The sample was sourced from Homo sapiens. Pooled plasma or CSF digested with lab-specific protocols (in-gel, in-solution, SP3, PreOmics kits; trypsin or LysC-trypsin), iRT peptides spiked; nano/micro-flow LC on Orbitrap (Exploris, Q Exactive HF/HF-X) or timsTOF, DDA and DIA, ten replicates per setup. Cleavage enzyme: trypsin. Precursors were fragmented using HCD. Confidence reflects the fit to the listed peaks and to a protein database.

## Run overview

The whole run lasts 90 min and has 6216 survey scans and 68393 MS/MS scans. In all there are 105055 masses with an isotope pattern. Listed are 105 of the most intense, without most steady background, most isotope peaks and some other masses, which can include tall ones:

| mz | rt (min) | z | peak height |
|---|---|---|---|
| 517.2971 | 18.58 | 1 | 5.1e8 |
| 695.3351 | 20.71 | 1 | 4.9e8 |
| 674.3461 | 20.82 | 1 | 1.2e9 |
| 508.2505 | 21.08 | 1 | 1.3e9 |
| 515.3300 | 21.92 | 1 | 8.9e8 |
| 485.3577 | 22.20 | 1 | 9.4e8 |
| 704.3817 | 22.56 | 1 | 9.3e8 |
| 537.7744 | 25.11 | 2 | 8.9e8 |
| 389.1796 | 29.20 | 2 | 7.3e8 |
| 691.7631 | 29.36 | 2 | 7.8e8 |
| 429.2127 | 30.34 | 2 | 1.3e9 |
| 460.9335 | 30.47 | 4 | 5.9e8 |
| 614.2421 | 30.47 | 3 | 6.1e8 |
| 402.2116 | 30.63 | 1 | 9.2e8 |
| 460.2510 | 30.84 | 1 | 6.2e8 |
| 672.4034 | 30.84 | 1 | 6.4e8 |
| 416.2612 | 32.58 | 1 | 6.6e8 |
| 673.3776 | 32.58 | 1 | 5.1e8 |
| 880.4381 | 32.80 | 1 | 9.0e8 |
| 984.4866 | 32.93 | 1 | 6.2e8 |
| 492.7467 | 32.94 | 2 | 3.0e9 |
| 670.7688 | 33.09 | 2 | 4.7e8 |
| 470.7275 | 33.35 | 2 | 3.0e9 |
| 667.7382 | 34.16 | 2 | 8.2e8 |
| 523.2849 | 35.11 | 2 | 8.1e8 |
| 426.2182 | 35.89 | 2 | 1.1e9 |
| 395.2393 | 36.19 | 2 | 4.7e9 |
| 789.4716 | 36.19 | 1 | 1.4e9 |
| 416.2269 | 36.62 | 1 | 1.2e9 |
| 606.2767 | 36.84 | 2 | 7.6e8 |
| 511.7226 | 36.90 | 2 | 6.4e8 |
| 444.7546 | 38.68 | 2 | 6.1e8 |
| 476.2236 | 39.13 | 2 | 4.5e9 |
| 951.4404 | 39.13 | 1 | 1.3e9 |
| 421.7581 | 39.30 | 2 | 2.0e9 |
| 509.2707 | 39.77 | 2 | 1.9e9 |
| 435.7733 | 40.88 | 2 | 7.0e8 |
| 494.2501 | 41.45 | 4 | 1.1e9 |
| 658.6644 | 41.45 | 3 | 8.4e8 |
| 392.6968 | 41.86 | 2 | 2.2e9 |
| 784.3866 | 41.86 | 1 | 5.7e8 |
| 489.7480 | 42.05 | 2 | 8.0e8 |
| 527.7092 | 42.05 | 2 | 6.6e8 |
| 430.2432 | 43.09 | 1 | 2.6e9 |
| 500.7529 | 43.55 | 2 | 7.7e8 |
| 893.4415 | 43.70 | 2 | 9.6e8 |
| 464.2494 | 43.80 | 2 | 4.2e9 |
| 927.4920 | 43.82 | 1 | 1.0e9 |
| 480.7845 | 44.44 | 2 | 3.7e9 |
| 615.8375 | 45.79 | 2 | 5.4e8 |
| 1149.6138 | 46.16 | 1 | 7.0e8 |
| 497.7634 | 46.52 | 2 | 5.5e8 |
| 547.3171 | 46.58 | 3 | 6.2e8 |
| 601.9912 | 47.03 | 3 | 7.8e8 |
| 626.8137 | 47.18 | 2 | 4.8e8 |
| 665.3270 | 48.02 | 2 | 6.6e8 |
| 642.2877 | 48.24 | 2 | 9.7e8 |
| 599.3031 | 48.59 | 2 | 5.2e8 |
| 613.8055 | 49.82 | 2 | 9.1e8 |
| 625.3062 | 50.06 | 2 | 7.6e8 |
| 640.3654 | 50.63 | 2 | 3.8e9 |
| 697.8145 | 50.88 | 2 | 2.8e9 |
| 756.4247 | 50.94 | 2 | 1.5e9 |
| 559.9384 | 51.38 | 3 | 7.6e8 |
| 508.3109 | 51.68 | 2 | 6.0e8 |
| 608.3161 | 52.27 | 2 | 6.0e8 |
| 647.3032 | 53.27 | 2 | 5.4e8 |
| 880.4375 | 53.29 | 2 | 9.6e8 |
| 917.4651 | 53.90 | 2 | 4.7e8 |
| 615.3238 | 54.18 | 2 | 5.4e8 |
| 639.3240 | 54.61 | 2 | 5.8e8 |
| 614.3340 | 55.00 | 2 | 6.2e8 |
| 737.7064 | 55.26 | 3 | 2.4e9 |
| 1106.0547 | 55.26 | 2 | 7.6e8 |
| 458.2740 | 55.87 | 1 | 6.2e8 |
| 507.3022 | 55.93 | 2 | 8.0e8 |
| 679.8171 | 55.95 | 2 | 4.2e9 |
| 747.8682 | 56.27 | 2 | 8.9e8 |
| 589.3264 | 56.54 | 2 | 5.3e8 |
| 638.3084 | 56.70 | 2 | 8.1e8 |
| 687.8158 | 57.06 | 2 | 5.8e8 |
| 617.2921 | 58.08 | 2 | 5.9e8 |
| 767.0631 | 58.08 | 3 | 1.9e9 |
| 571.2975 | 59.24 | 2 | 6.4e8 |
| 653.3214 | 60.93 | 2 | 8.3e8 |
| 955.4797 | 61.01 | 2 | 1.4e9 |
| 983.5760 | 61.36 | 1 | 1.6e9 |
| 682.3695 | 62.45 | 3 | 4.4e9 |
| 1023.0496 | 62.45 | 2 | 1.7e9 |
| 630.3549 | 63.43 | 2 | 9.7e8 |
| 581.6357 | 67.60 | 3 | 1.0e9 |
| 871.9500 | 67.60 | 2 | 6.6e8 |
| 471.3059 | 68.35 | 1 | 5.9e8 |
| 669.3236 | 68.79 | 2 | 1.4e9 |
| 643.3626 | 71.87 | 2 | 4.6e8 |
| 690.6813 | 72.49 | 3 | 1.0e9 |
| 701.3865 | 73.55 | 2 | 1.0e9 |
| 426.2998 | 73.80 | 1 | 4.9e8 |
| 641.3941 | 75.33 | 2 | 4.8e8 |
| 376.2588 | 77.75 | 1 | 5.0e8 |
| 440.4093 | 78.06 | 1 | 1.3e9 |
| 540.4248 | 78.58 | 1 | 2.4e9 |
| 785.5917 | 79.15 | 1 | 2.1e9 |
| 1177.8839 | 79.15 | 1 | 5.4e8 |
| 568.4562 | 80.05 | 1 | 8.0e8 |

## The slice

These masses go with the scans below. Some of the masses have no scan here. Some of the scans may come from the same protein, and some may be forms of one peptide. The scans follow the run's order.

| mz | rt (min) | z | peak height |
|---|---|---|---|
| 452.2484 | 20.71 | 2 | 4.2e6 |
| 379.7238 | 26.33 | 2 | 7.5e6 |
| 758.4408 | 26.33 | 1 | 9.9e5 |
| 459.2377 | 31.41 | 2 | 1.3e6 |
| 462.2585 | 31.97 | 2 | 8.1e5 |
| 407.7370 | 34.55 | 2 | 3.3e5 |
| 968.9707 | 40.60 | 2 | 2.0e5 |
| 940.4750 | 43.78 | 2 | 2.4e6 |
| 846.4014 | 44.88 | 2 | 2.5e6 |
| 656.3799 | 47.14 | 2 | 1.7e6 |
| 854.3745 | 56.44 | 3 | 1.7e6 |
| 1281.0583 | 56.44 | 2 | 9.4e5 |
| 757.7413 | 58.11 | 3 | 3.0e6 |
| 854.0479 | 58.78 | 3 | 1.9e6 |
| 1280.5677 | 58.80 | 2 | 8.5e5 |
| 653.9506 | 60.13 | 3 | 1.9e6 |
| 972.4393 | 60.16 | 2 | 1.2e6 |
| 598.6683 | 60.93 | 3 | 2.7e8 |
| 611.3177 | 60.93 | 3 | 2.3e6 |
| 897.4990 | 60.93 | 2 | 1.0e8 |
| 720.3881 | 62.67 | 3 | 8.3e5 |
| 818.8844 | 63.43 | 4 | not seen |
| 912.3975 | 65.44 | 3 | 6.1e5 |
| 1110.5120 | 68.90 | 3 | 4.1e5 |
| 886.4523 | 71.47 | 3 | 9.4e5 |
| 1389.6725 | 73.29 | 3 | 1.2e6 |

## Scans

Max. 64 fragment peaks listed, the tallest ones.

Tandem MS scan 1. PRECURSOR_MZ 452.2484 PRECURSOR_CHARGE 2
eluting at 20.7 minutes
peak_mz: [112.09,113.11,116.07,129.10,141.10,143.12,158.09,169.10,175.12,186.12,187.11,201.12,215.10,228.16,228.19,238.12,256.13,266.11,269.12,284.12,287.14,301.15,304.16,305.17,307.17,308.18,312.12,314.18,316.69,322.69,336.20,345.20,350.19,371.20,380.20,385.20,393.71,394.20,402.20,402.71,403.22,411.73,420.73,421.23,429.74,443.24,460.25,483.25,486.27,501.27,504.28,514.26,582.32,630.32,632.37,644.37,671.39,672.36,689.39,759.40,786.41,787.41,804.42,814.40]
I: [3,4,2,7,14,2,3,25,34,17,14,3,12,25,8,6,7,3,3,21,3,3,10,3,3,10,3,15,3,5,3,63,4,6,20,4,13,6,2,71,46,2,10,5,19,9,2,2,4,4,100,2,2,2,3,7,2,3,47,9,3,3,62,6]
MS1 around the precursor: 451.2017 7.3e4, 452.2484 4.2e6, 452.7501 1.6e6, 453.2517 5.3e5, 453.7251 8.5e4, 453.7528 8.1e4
Possible sequences:
1) VDK(cam)TVER (75%)
Source protein: Immunoglobulin heavy constant gamma 2 (IGHG2, P01859), if the peptide is right
Peak labels: 112.09: imm. R-NH3, 158.09: y1-NH3, 175.12: y1, 187.11: a2, 201.12: internal TV, 215.10: b2, 287.14: y2-NH3, 301.15: internal DK(cam), 304.16: y2, 336.20: y5-H2O++, 345.20: y5++, 393.71: y6-H2O++, 394.20: y6-NH3++, 402.20: internal DK(cam)T, 402.71: y6++, 443.24: prec-H2O++, 483.25: b4-H2O, 486.27: y4-H2O, 501.27: b4, 504.28: y4, 582.32: b5-H2O, 671.39: y5-H2O, 672.36: y5-NH3, 689.39: y5, 786.41: y6-H2O, 804.42: y6

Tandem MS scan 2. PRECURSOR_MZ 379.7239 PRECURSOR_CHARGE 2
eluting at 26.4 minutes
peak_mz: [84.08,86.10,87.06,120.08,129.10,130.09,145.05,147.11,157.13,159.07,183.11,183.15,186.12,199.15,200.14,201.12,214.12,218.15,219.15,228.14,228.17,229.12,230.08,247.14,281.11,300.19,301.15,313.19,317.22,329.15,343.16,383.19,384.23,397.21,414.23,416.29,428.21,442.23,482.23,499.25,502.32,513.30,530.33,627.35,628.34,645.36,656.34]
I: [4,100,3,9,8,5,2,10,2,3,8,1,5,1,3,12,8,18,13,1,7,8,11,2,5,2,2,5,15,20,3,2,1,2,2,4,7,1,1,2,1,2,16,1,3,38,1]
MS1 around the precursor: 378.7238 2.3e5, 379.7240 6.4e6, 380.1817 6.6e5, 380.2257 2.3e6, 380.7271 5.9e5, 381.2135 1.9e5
Possible sequences:
1) LDNVVAK (99%)
Source protein: Neuroendocrine protein 7B2 (SCG5, P05408)
Peak labels: 84.08: imm. K-NH3, 86.10: imm. L/I, 87.06: imm. N, 129.10: y1-H2O, 130.09: y1-NH3, 147.11: y1, 186.12: internal NV-CO, 199.15: internal VV, 200.14: y2-H2O, 201.12: a2, 214.12: internal NV, 218.15: y2, 229.12: b2, 230.08: internal DN, 300.19: y3-NH3, 313.19: internal NVV, 317.22: y3, 329.15: internal DNV, 343.16: b3, 384.23: internal NVVA, 414.23: a4, 416.29: y4, 428.21: internal DNVV, 442.23: b4, 513.30: y5-NH3, 530.33: y5, 628.34: y6-NH3, 645.36: y6

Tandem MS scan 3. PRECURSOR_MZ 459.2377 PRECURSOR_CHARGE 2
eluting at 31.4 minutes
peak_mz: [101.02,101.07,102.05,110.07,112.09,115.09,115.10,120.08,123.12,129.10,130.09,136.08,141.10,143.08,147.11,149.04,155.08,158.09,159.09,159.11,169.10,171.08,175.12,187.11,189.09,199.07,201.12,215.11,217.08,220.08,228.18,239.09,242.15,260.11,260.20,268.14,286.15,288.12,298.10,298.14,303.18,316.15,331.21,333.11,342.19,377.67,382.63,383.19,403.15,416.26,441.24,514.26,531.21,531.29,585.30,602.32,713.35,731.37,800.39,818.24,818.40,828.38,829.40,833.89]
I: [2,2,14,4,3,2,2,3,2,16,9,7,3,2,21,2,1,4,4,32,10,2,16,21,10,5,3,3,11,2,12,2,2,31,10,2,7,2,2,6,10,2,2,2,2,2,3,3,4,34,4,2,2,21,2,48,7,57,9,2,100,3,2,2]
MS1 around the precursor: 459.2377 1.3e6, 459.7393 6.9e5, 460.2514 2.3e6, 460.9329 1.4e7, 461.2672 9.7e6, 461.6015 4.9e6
Possible sequences:
1) VSEADIQR (99%)
Source protein: Neuroendocrine protein 7B2 (SCG5, P05408)
Peak labels: 101.07: imm. Q, 102.05: imm. E, 112.09: imm. R-NH3, 158.09: y1-NH3, 159.11: a2, 169.10: b2-H2O, 175.12: y1, 187.11: b2, 189.09: internal SE-CO, 199.07: internal SE-H2O, 217.08: internal SE, 242.15: internal IQ, 286.15: y2-NH3, 288.12: internal SEA, 298.14: b3-H2O, 303.18: y2, 316.15: b3, 403.15: internal SEAD, 416.26: y3, 514.26: y4-NH3, 531.29: y4, 585.30: y5-NH3, 602.32: y5, 713.35: y6-H2O, 731.37: y6, 800.39: y7-H2O, 818.40: y7

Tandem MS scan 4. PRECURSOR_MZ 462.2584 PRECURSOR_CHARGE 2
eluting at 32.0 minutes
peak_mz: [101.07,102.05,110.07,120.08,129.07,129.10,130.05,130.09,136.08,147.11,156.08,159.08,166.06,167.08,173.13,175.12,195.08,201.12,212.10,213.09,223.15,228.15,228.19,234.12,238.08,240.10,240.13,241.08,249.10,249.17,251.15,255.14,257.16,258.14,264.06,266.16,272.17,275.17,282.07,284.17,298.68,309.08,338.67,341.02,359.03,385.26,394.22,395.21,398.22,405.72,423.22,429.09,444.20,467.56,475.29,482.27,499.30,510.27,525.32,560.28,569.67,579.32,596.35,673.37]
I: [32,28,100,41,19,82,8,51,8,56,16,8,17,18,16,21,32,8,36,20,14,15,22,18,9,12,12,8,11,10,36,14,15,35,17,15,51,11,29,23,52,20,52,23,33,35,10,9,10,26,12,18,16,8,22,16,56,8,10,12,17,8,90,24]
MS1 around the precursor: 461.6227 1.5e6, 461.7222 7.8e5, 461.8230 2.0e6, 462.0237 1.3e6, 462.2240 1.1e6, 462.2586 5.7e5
Possible sequences:
1) LHLHFEK (99%)
Source protein: Seizure protein 6 homolog (SEZ6, Q53EL9)
Peak labels: 102.05: imm. E, 110.07: imm. H, 120.08: imm. F, 129.10: y1-H2O, 130.09: y1-NH3, 147.11: y1, 223.15: a2, 251.15: b2, 258.14: y2-H2O, 398.22: internal LHF, 405.72: y6++, 423.22: y3, 560.28: y4, 673.37: y5

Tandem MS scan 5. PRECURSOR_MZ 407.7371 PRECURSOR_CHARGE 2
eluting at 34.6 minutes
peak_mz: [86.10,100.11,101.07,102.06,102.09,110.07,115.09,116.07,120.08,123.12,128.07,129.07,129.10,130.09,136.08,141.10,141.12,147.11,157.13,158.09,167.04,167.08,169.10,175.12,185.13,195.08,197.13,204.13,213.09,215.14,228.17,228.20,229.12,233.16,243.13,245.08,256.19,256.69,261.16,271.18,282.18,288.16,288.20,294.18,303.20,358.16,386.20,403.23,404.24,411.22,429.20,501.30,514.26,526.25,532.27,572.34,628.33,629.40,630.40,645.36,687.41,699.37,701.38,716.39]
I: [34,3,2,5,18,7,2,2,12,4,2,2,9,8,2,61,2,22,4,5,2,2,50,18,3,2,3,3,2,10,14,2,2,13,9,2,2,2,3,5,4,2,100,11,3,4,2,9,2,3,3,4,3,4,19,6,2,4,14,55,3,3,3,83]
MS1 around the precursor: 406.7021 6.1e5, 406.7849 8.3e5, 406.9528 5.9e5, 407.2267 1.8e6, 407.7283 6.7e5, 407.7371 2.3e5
Possible sequences:
1) LEAPTVGK (90%)
Source protein: Seizure protein 6 homolog (SEZ6, Q53EL9)
Peak labels: 86.10: imm. L/I, 102.06: imm. E, 129.10: y1-H2O, 130.09: y1-NH3, 147.11: y1, 204.13: y2, 215.14: a2, 243.13: b2, 303.20: y3, 411.22: b4, 501.30: y5, 572.34: y6, 701.38: y7

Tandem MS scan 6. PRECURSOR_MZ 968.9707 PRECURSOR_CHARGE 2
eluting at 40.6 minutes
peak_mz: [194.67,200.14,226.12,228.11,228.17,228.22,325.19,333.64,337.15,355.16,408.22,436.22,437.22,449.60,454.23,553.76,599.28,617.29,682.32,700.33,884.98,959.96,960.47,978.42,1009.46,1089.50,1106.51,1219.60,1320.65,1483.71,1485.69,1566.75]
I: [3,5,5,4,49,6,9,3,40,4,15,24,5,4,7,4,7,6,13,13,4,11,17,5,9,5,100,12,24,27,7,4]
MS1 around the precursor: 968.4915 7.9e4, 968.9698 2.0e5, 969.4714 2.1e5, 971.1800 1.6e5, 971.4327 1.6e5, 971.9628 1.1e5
Possible sequences:
1) EPQVYTLPP(ox)SREEM(ox)TK (35%)
Source protein: Immunoglobulin heavy constant gamma 2 (IGHG2, P01859) (or a close relative), if the peptide is right
Peak labels: 226.12: internal PQ, 325.19: internal PQV, 337.15: b3-H2O, 355.16: b3, 436.22: b4-H2O, 454.23: b4, 553.76: y9++, 599.28: b5-H2O, 617.29: b5, 700.33: b6-H2O, 959.96: prec-H2O++, 960.47: prec-NH3++, 1009.46: y8, 1089.50: y9-NH3, 1106.51: y9, 1219.60: y10, 1320.65: y11, 1483.71: y12

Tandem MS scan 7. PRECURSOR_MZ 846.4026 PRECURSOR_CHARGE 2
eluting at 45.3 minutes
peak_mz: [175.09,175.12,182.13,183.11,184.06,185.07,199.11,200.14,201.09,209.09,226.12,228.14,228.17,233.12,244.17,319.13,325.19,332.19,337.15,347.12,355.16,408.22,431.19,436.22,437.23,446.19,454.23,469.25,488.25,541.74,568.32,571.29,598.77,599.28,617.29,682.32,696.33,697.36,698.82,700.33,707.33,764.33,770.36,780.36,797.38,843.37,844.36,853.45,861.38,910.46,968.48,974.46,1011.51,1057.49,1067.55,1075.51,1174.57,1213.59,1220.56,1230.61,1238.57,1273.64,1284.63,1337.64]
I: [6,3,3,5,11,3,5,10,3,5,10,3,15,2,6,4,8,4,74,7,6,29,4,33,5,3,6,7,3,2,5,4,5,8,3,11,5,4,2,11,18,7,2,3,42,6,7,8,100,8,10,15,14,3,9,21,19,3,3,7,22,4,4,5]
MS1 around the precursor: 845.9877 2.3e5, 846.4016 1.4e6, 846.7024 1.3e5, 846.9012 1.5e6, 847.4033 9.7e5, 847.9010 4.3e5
Possible sequences:
1) EPQVYTLPPSREEM(ox) (55%)
2) EPQVYTLPP(ox)SREEM (35%)
These differ only in where the modification sits.
Source protein: Immunoglobulin heavy constant gamma 2 (IGHG2, P01859) (or a close relative)
Peak labels (top candidate): 199.11: a2, 200.14: internal QV-CO, 209.09: b2-H2O, 226.12: internal PQ, 228.14: internal QV, 325.19: internal PQV, 337.15: b3-H2O, 355.16: b3, 431.19: y7++, 436.22: b4-H2O, 454.23: b4, 488.25: internal PQVY, 599.28: b5-H2O, 617.29: b5, 696.33: internal PPSREE, 700.33: b6-H2O, 764.33: y6, 797.38: y7-CH4SO, 843.37: y7-H2O, 844.36: y7-NH3, 861.38: y7, 910.46: b8-H2O, 974.46: y8, 1011.51: y9-CH4SO, 1057.49: y9-H2O, 1075.51: y9, 1174.57: y10-CH4SO, 1220.56: y10-H2O, 1238.57: y10, 1273.64: y11-CH4SO, 1337.64: y11

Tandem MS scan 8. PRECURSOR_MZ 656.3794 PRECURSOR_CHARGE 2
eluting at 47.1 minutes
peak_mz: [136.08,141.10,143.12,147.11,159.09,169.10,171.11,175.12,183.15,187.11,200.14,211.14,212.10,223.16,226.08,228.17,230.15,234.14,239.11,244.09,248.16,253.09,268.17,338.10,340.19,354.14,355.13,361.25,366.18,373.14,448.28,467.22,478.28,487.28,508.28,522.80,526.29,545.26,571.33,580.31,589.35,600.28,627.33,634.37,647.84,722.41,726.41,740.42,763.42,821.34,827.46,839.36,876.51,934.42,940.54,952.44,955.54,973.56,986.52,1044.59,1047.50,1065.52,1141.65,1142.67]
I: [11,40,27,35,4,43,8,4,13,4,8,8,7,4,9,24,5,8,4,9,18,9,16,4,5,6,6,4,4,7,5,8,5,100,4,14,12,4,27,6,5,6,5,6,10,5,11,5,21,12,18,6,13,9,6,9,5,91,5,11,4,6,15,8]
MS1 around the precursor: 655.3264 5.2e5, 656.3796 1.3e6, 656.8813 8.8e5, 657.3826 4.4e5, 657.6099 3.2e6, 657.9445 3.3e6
Possible sequences:
1) GLPAPIEK(cm)TISK (75%)
Source protein: Immunoglobulin heavy constant gamma 2 (IGHG2, P01859), if the peptide is right
Peak labels: 141.10: internal PA-CO, 143.12: a2, 147.11: y1, 169.10: internal PA, 171.11: b2, 183.15: internal LP-CO, 211.14: internal LP, 234.14: y2, 268.17: b3, 340.19: internal PIE, 448.28: y4, 478.28: y8-H2O++, 487.28: y8++, 522.80: y9++, 526.29: internal PIEK(cm), 571.33: y10++, 627.33: internal PIEK(cm)T, 634.37: y5, 740.42: internal PIEK(cm)TI, 763.42: y6, 876.51: y7, 955.54: y8-H2O, 973.56: y8, 1044.59: y9, 1141.65: y10

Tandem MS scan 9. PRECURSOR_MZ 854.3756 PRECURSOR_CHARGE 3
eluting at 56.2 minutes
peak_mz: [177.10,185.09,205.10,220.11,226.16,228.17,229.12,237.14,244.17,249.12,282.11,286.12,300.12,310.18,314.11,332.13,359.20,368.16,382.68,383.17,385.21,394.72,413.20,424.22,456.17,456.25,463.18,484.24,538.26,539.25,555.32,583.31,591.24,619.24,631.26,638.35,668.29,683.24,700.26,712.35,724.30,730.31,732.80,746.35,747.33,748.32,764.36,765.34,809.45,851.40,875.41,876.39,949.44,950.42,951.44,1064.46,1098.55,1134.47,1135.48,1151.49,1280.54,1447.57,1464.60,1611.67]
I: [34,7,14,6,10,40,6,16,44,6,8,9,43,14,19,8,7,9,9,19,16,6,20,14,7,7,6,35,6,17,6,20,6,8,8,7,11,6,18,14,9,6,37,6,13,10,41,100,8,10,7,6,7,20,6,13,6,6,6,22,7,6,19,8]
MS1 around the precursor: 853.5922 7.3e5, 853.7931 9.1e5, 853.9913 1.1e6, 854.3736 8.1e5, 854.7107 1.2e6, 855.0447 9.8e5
Possible sequences:
1) GFYPSDISVEWESNGQPEN(deam)NYK (90%)
2) GFYPSDISVEWESNGQPENN(deam)YK (5%)
These differ only in where the modification sits.
Source protein: Immunoglobulin heavy constant gamma 2 (IGHG2, P01859)
Peak labels (top candidate): 177.10: a2, 205.10: b2, 282.11: internal PSD-H2O, 300.12: internal PSD, 310.18: y2, 368.16: b3, 383.17: y6++, 424.22: y3, 456.17: internal PEN(deam)N, 463.18: internal YPSD, 539.25: y4, 668.29: y5, 747.33: y6-H2O, 748.32: y6-NH3, 765.34: y6, 875.41: y7-H2O, 876.39: y7-NH3, 950.42: y8, 1064.46: y9, 1134.47: y10-NH3, 1151.49: y10, 1280.54: y11, 1611.67: b14

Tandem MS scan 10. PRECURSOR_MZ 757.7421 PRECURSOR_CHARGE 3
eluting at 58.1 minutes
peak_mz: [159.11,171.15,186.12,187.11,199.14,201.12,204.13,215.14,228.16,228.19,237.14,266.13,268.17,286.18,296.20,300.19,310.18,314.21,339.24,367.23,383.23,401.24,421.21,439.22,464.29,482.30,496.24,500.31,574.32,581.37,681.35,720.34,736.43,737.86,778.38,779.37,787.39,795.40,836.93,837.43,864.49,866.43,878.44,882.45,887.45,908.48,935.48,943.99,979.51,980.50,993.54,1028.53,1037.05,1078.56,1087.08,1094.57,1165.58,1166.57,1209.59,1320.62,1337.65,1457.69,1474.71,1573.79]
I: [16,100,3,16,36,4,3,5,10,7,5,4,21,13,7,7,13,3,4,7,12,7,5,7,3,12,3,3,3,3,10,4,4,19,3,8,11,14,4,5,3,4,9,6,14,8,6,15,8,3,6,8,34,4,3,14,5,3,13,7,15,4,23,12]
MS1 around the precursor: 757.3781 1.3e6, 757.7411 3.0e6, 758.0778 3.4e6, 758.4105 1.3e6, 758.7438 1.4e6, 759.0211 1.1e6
Possible sequences:
1) VVSVLTVVHQDWLNGK(cam)EYK (65%)
2) VVSVLTVVHQDWLNGKEYK(cam) (10%)
These differ only in where the modification sits.
Source protein: Immunoglobulin heavy constant gamma 2 (IGHG2, P01859), if the peptide is right
Peak labels (top candidate): 159.11: internal VS-CO, 171.15: a2, 187.11: internal VS, 199.14: b2, 201.12: internal TV, 215.14: internal LT, 237.14: internal VH, 266.13: internal HQ, 268.17: b3-H2O, 286.18: b3, 296.20: internal VLT-H2O, 300.19: internal SVL, 310.18: y2, 314.21: internal VLT, 367.23: b4-H2O, 401.24: internal SVLT, 421.21: y3-H2O, 439.22: y3, 581.37: b6-H2O, 681.35: y5, 737.86: y11++, 778.38: y6-NH3, 787.39: y12++, 795.40: y6, 836.93: y13++, 837.43: y13++ 13C, 878.44: y14-H2O++, 887.45: y14++, 908.48: y7, 935.48: y15-NH3++, 943.99: y15++, 993.54: y16++, 1028.53: y17-NH3++, 1037.05: y17++, 1094.57: y8, 1209.59: y9, 1320.62: y10-NH3, 1337.65: y10, 1457.69: y11-NH3, 1474.71: y11, 1573.79: y12

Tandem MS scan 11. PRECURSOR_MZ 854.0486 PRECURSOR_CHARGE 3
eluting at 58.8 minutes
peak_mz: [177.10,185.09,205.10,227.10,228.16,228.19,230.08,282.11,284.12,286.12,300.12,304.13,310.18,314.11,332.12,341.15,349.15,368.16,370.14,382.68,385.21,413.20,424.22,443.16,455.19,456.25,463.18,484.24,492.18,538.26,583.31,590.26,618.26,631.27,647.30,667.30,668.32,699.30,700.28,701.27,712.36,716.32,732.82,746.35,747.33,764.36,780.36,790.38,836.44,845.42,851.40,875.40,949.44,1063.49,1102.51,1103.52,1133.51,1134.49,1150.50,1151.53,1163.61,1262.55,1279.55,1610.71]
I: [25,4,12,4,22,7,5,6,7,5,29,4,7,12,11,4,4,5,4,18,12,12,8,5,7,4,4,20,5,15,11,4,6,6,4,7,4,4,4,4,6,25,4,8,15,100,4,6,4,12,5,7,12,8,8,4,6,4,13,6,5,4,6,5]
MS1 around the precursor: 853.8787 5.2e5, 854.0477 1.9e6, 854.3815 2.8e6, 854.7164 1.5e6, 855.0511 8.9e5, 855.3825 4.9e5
Compared with scan 9, this peptide measures about 0.98 Da lighter. The peaks in common include that scan's b2, b3, y2 and y3. Shifted by that mass, divided by the ion's charge: scan 9's y4 to 538.26, y5 to 667.30, y6 to 764.36, y6++ to 382.68, y8 to 949.44.
Possible sequences:
1) GFYPSDISVEWESNGQPENNYK (99%)
Source protein: Immunoglobulin heavy constant gamma 2 (IGHG2, P01859)
Peak labels: 177.10: a2, 185.09: internal PS, 205.10: b2, 227.10: internal PE, 300.12: internal PSD, 310.18: y2, 368.16: b3, 382.68: y6++, 413.20: internal PSDI, 424.22: y3, 455.19: internal PENN, 463.18: internal YPSD, 538.26: y4, 631.27: y11-H2O++, 667.30: y5, 746.35: y6-H2O, 747.33: y6-NH3, 764.36: y6, 780.36: b7, 875.40: y7-NH3, 949.44: y8, 1063.49: y9, 1150.50: y10, 1279.55: y11

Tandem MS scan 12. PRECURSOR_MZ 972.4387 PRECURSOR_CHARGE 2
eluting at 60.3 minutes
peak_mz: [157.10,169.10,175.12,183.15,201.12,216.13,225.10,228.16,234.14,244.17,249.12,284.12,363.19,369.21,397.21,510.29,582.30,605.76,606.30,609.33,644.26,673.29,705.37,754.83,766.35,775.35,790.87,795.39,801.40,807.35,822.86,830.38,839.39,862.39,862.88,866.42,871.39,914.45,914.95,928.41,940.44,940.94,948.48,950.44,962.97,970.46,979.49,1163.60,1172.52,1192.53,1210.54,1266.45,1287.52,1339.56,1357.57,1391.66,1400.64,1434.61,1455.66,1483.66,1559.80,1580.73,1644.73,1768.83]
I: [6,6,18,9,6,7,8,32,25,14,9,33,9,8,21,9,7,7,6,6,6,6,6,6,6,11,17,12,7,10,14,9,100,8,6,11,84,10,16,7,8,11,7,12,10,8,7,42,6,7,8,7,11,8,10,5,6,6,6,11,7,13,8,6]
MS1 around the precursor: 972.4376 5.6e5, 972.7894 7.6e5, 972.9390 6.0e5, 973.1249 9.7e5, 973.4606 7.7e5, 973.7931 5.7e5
Possible sequences:
1) TTPPM(ox)LDSDGSFFLYSK with a sodium ion in place of a proton (+21.982 Da) (unlocalised) (80%)
2) TTPP(ox)MLDSDGSFFLYSK with a sodium ion in place of a proton (+21.982 Da) (unlocalised) (10%)
These differ only in where the modification sits.
Source protein: Immunoglobulin heavy constant gamma 2 (IGHG2, P01859) (or a close relative)
Peak labels (top candidate): 216.13: y2-H2O, 234.14: y2, 369.21: a4, 397.21: b4, 510.29: y4, 790.87: y14-CH4SO++, 795.39: b8-CH4SO, 822.86: y14++, 839.39: y15-CH4SO++, 862.39: y15-H2O++, 862.88: y15-NH3++, 871.39: y15++, 940.44: prec-CH4SO++, 940.94: prec-CH4SO++ 13C, 948.48: y8, 1172.52: y10, 1287.52: b12, 1400.64: y12, 1483.66: y13-CH4SO, 1580.73: y14-CH4SO, 1644.73: y14

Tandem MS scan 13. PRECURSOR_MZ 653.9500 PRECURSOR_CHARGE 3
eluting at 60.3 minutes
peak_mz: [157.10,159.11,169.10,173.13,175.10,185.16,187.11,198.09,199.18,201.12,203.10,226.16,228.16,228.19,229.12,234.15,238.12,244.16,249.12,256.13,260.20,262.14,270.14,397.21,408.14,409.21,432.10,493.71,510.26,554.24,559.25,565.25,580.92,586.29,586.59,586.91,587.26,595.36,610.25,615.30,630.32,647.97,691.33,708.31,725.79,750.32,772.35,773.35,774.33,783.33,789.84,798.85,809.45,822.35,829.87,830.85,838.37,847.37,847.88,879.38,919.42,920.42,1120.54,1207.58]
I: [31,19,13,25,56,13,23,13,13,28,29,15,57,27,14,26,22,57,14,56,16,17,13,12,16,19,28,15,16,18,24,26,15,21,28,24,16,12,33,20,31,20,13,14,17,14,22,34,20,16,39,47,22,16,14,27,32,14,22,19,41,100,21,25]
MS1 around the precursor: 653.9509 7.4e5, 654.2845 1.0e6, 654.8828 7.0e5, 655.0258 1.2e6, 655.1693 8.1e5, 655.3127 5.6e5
Possible sequences: no confident match

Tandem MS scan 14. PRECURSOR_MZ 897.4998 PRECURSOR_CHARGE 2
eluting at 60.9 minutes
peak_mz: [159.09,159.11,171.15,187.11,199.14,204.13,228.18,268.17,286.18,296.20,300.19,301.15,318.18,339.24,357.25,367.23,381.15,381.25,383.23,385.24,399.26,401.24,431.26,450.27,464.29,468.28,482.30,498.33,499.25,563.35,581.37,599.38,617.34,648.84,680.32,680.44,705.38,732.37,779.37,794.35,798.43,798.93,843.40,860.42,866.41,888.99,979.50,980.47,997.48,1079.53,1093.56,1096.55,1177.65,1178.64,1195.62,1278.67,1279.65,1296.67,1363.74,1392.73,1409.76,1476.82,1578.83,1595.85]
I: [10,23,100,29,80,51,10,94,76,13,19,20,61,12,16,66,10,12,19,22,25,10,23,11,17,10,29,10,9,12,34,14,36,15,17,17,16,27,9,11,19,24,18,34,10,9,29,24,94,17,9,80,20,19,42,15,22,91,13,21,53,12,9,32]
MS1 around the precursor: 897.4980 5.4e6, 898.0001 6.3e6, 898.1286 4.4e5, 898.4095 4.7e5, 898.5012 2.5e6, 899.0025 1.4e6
Possible sequences:
1) VVSVLTVVHQDWLNGK (99%)
Source protein: Immunoglobulin heavy constant gamma 2 (IGHG2, P01859)
Peak labels: 159.09: imm. W, 171.15: a2, 187.11: y2-NH3, 199.14: b2, 204.13: y2, 268.17: b3-H2O, 286.18: b3, 300.19: internal SVL, 301.15: y3-NH3, 318.18: y3, 357.25: a4, 367.23: b4-H2O, 381.15: internal HQD, 385.24: b4, 399.26: internal VSVL, 401.24: internal SVLT, 431.26: y4, 498.33: b5, 499.25: y8++, 581.37: b6-H2O, 599.38: b6, 617.34: y5, 648.84: y11++, 680.44: b7-H2O, 705.38: y12++, 732.37: y6, 798.43: y14++, 798.93: y14++ 13C, 843.40: y7-NH3, 860.42: y7, 888.99: prec-NH3++, 997.48: y8, 1079.53: y9-NH3, 1096.55: y9, 1177.65: b11, 1195.62: y10, 1278.67: y11-H2O, 1296.67: y11, 1363.74: b12, 1392.73: y12-NH3, 1409.76: y12, 1476.82: b13, 1578.83: y14-NH3, 1595.85: y14

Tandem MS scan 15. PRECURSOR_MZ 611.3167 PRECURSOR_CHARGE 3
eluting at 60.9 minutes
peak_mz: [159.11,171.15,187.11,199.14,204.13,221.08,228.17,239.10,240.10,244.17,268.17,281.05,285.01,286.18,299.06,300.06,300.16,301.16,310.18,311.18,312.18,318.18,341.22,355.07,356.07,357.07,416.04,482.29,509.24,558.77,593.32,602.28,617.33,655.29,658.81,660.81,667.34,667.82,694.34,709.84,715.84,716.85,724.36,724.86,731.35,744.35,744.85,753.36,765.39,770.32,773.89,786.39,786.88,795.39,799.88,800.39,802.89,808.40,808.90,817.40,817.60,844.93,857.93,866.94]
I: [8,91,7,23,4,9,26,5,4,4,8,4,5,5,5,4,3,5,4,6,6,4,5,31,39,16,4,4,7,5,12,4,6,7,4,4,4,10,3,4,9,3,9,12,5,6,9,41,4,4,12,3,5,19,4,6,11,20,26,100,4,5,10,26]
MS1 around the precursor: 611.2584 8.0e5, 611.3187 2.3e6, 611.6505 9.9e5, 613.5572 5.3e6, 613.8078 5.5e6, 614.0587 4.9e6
Against scan 14, the neutral mass is about 37.94 Da heavier. Shared peaks include that scan's b2, b3, y2 and y3. Moved by the same mass, divided by the ion's charge: that scan's y6 to 770.32, y11++ to 667.82, y12++ to 724.36, y14++ to 817.40.
Possible sequences:
1) VVSVLTVVHQDWLNGK and a calcium ion in place of two protons (+37.947 Da), position not fixed by the fragments (90%)
Source protein: Immunoglobulin heavy constant gamma 2 (IGHG2, P01859)
Peak labels: 171.15: a2, 187.11: y2-NH3, 199.14: b2, 204.13: y2, 268.17: b3-H2O, 286.18: b3, 318.18: y3, 658.81: y11-H2O++, 667.82: y11++, 715.84: y12-NH3++, 724.36: y12++, 724.86: y12++ 13C, 770.32: y6, 773.89: y13++, 808.40: y14-H2O++, 808.90: y14-NH3++, 817.40: y14++, 857.93: y15-H2O++, 866.94: y15++

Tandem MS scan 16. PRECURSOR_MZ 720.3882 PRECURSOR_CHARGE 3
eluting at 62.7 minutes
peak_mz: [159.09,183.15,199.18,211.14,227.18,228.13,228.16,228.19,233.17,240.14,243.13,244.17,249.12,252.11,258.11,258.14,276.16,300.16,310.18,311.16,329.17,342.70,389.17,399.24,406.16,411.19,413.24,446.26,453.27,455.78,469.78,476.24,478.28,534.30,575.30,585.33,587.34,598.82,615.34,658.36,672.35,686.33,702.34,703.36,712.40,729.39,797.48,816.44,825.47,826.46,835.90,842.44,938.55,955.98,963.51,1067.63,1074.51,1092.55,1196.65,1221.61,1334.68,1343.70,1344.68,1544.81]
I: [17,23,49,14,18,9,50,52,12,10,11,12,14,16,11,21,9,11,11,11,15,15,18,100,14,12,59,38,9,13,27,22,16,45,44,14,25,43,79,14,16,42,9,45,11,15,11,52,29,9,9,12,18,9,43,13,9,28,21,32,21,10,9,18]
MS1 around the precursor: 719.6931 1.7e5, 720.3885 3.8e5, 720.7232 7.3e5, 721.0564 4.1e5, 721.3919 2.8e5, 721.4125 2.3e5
Possible sequences:
1) LLNHHPLLEEFLQEGLEK (99%)
Source protein: Seizure protein 6 homolog (SEZ6, Q53EL9)
Peak labels: 183.15: internal PL-CO, 199.18: a2, 211.14: internal PL, 227.18: b2, 228.13: internal LN, 243.13: internal LE, 252.11: internal NH, 258.11: internal QE, 258.14: y2-H2O, 276.16: y2, 300.16: internal EGL, 389.17: internal NHH, 406.16: internal EEF, 413.24: b7++, 446.26: y4, 469.78: b8++, 478.28: b4, 534.30: b9++, 575.30: y5, 587.34: a5, 598.82: b10++, 615.34: b5, 672.35: b11++, 686.33: y6-NH3, 703.36: y6, 712.40: b6, 797.48: a7, 816.44: y7, 825.47: b7, 938.55: b8, 963.51: y8, 1092.55: y9, 1196.65: b10, 1221.61: y10, 1334.68: y11, 1343.70: b11, 1544.81: y13

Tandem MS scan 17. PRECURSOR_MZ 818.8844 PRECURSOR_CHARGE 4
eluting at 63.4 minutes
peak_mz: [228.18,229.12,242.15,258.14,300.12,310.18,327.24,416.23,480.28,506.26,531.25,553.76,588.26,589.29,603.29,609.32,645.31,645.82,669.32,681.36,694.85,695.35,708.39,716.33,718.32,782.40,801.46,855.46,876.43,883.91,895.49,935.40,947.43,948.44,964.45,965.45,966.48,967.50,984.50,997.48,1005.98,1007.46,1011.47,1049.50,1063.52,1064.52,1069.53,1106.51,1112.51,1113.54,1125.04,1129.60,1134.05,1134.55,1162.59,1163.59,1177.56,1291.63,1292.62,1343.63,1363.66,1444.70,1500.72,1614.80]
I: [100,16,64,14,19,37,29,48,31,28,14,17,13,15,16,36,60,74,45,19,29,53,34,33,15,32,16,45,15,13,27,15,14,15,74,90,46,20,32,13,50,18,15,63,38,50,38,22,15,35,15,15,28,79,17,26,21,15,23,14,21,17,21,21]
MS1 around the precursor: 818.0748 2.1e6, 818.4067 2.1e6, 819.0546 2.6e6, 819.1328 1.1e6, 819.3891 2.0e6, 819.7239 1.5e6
Possible sequences: no peptide assigned

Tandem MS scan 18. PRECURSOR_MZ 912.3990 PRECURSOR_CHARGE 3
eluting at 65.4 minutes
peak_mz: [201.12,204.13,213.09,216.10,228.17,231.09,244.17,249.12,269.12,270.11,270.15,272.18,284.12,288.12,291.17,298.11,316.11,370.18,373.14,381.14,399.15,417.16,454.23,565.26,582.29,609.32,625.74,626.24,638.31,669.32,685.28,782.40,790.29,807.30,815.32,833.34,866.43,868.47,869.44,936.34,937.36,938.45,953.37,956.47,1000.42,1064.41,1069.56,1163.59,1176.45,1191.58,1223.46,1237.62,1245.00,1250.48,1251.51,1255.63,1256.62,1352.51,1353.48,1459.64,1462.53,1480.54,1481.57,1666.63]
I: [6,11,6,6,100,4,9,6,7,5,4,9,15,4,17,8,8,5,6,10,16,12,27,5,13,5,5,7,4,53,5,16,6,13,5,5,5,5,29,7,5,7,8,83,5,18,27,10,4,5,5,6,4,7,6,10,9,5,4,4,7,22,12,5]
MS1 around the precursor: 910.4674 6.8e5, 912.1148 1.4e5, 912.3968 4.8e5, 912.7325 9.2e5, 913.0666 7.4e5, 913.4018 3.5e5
Possible sequences:
1) EGETPGNFM(ox)EDEQWLSSISQYSGK (99%)
Source protein: Testican-2 (SPOCK2, Q92563)
Peak labels: 201.12: internal LS, 204.13: y2, 216.10: internal SQ, 269.12: internal PGN, 288.12: a3, 291.17: y3, 298.11: b3-H2O, 316.11: b3, 399.15: b4-H2O, 417.16: b4, 454.23: y4, 565.26: y5-NH3, 582.29: y5, 669.32: y6, 685.28: b7, 782.40: y7, 815.32: b8-NH3, 869.44: y8, 938.45: y9-H2O, 956.47: y9, 1069.56: y10, 1223.46: b11, 1237.62: y11-H2O, 1255.63: y11, 1352.51: b12, 1462.53: b13-H2O, 1480.54: b13, 1666.63: b14

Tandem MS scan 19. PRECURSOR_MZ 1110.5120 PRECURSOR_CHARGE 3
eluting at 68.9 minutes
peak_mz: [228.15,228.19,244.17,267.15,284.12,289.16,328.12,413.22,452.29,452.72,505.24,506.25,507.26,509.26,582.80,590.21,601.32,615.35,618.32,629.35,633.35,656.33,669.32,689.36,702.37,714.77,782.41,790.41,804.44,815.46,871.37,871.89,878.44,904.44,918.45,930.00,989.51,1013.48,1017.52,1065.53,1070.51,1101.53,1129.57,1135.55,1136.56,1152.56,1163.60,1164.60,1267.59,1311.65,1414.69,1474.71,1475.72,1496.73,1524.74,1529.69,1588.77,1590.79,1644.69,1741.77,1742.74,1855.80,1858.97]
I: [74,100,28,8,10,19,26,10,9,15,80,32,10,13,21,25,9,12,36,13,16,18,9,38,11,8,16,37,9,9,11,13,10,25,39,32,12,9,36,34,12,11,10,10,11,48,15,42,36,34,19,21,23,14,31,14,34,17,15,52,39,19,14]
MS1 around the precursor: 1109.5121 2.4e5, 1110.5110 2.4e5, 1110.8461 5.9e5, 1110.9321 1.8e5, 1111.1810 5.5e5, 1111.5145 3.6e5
Possible sequences:
1) RFPVEM(ox)QIFFYNPDDFDSFQTAISENR (99%)
Source protein: Receptor-type tyrosine-protein phosphatase gamma (PTPRG, P23470)
Peak labels: 289.16: y2, 328.12: internal PDD, 452.72: b7++, 505.24: y4, 509.26: b8++, 582.80: b9++, 618.32: y5, 629.35: b5, 656.33: b10++, 689.36: y6, 790.41: y7, 871.37: y15++, 904.44: b7, 918.45: y8, 1017.52: b8, 1065.53: y9, 1135.55: y10-NH3, 1136.56: y10-NH3 13C, 1152.56: y10, 1164.60: b9, 1267.59: y11, 1311.65: b10, 1474.71: b11, 1475.72: b11 13C, 1529.69: y13, 1588.77: b12, 1644.69: y14, 1741.77: y15, 1855.80: y16

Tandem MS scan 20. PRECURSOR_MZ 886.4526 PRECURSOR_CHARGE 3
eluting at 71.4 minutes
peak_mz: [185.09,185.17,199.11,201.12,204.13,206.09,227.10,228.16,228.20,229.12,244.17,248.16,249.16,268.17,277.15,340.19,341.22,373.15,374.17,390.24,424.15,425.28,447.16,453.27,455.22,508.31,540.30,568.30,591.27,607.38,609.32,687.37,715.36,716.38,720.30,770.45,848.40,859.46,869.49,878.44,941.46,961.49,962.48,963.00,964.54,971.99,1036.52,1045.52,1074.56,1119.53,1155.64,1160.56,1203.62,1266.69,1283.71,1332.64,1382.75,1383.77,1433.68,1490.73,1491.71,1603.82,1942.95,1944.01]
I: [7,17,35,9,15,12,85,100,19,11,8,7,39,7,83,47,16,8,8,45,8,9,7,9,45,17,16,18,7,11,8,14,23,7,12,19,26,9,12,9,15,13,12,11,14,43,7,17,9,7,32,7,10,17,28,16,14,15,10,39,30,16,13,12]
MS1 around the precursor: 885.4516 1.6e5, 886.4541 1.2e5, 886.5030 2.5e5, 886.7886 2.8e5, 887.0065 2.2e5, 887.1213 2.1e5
Possible sequences:
1) PELDLFPELIGTEEIIKEEEEGK (99%)
Source protein: Receptor-type tyrosine-protein phosphatase zeta (PTPRZ1, P23471)
Peak labels: 199.11: a2, 201.12: internal LD-CO, 204.13: y2, 227.10: b2, 229.12: internal LD, 340.19: b3, 374.17: internal FPE, 453.27: internal PELI, 455.22: b4, 540.30: a5, 568.30: b5, 591.27: y5, 687.37: a6, 715.36: b6, 720.30: y6, 848.40: y7, 941.46: b8, 961.49: y8, 963.00: y17-H2O++, 971.99: y17++, 1036.52: b9-H2O, 1045.52: y18++, 1074.56: y9, 1203.62: y10, 1332.64: y11, 1433.68: y12, 1490.73: y13, 1603.82: y14, 1942.95: y17

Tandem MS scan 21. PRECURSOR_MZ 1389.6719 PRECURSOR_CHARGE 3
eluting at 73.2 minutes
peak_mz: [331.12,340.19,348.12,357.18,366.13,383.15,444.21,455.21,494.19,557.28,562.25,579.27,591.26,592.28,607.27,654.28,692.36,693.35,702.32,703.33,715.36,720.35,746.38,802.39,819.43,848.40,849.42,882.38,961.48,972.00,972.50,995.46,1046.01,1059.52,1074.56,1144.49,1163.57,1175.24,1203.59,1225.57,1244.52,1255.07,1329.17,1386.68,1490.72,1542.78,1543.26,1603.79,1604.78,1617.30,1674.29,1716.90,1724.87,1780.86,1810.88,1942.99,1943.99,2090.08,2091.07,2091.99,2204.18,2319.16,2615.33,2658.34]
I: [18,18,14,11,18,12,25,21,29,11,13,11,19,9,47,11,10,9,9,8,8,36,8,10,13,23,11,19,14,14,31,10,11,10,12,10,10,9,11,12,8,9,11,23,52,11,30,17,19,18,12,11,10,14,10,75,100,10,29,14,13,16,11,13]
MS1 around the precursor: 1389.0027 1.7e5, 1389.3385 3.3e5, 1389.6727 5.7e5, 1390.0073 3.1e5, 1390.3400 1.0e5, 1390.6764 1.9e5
Possible sequences:
1) YSDQLIVDM(ox)PTDNPELDLFPELIGTEEIIKEEEEGK at M+2 (50%)
2) YSDQLIVDM(ox)PTDN(deam)PELDLFPELIGTEEIIKEEEEGK at M+1 (40%)
Deamidation and a 13C precursor both add about 1 Da.
Source protein: Receptor-type tyrosine-protein phosphatase zeta (PTPRZ1, P23471)
Peak labels (top candidate): 331.12: internal SDQ, 340.19: internal PEL, 348.12: b3-H2O, 357.18: internal DQL, 366.13: b3, 444.21: y4-H2O, 455.21: internal PELD, 494.19: b4, 591.26: y5, 607.27: b5, 654.28: internal PTDNPE, 692.36: a6, 703.33: b6-NH3, 720.35: b6, 802.39: b7-NH3, 819.43: b7, 848.40: y7, 961.48: y8, 972.00: y17++, 972.50: y17++ 13C, 1074.56: y9, 1203.59: y10, 1329.17: y23++, 1490.72: y13, 1542.78: y27++, 1603.79: y14, 1604.78: y14 13C, 1716.90: y15, 1942.99: y17, 1943.99: y17 13C, 2090.08: y18, 2091.07: y18 13C

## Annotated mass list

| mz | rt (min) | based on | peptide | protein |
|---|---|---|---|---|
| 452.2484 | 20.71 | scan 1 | VDK(cam)TVER (uncertain) | IGHG2, if the peptide is right |
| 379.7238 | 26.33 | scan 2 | LDNVVAK | SCG5 |
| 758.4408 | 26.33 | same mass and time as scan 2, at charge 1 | LDNVVAK | SCG5 |
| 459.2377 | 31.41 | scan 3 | VSEADIQR | SCG5 |
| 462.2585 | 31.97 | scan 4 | LHLHFEK | SEZ6 |
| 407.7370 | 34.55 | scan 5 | LEAPTVGK | SEZ6 |
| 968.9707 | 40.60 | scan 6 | EPQVYTLPP(ox)SREEM(ox)TK (only a guess) | IGHG2 (or a close relative), if the peptide is right |
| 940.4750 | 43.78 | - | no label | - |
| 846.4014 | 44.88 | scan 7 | EPQVYTLPPSREEM(ox) (site uncertain) | IGHG2 (or a close relative) |
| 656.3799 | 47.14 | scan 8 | GLPAPIEK(cm)TISK (uncertain) | IGHG2, if the peptide is right |
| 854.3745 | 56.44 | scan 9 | GFYPSDISVEWESNGQPEN(deam)NYK (site uncertain) | IGHG2 |
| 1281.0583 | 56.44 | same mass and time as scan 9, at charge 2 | GFYPSDISVEWESNGQPEN(deam)NYK (site uncertain) | IGHG2 |
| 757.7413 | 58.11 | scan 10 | VVSVLTVVHQDWLNGK(cam)EYK (uncertain) | IGHG2, if the peptide is right |
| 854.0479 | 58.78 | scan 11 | GFYPSDISVEWESNGQPENNYK | IGHG2 |
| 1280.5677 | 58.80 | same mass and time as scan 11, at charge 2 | GFYPSDISVEWESNGQPENNYK | IGHG2 |
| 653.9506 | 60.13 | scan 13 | no label | - |
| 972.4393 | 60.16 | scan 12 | TTPPM(ox)LDSDGSFFLYSK plus a sodium ion in place of a proton (+21.982 Da), site not determined (site uncertain) | IGHG2 (or a close relative) |
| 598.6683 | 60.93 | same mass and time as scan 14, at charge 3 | VVSVLTVVHQDWLNGK | IGHG2 |
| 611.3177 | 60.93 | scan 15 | VVSVLTVVHQDWLNGK with a calcium ion in place of two protons (+37.947 Da) (unlocalised) | IGHG2 |
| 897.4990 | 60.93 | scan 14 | VVSVLTVVHQDWLNGK | IGHG2 |
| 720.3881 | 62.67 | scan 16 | LLNHHPLLEEFLQEGLEK | SEZ6 |
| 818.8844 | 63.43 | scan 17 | no label | - |
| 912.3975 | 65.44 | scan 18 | EGETPGNFM(ox)EDEQWLSSISQYSGK | SPOCK2 |
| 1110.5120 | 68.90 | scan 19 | RFPVEM(ox)QIFFYNPDDFDSFQTAISENR | PTPRG |
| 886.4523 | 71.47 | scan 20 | PELDLFPELIGTEEIIKEEEEGK | PTPRZ1 |
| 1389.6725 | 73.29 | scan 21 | YSDQLIVDM(ox)PTDNPELDLFPELIGTEEIIKEEEEGK at M+2 (uncertain) | PTPRZ1 |

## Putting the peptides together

- Scans 2 and 3: 2 peptides of Neuroendocrine protein 7B2 (SCG5, P05408). These scans cover residues 35-42 and 192-198 of its 212 residues.
- Scans 4, 5 and 16: 3 peptides of Seizure protein 6 homolog (SEZ6, Q53EL9). These scans cover residues 22-29, 66-83 and 455-461 of its 994 residues.
- Scans 7, 9, 11, 12, 14 and 15: 4 peptides of Immunoglobulin heavy constant gamma 2 (IGHG2, P01859). These scans cover residues 181-196, 224-237 and 250-288 of its 395 residues. 2 of the peptides could also come from a close relative. Scans 1, 6, 8 and 10 may belong here too.
- Scans 20 and 21: 2 peptides of Receptor-type tyrosine-protein phosphatase zeta (PTPRZ1, P23471). These scans cover residues 400-435 of its 2315 residues.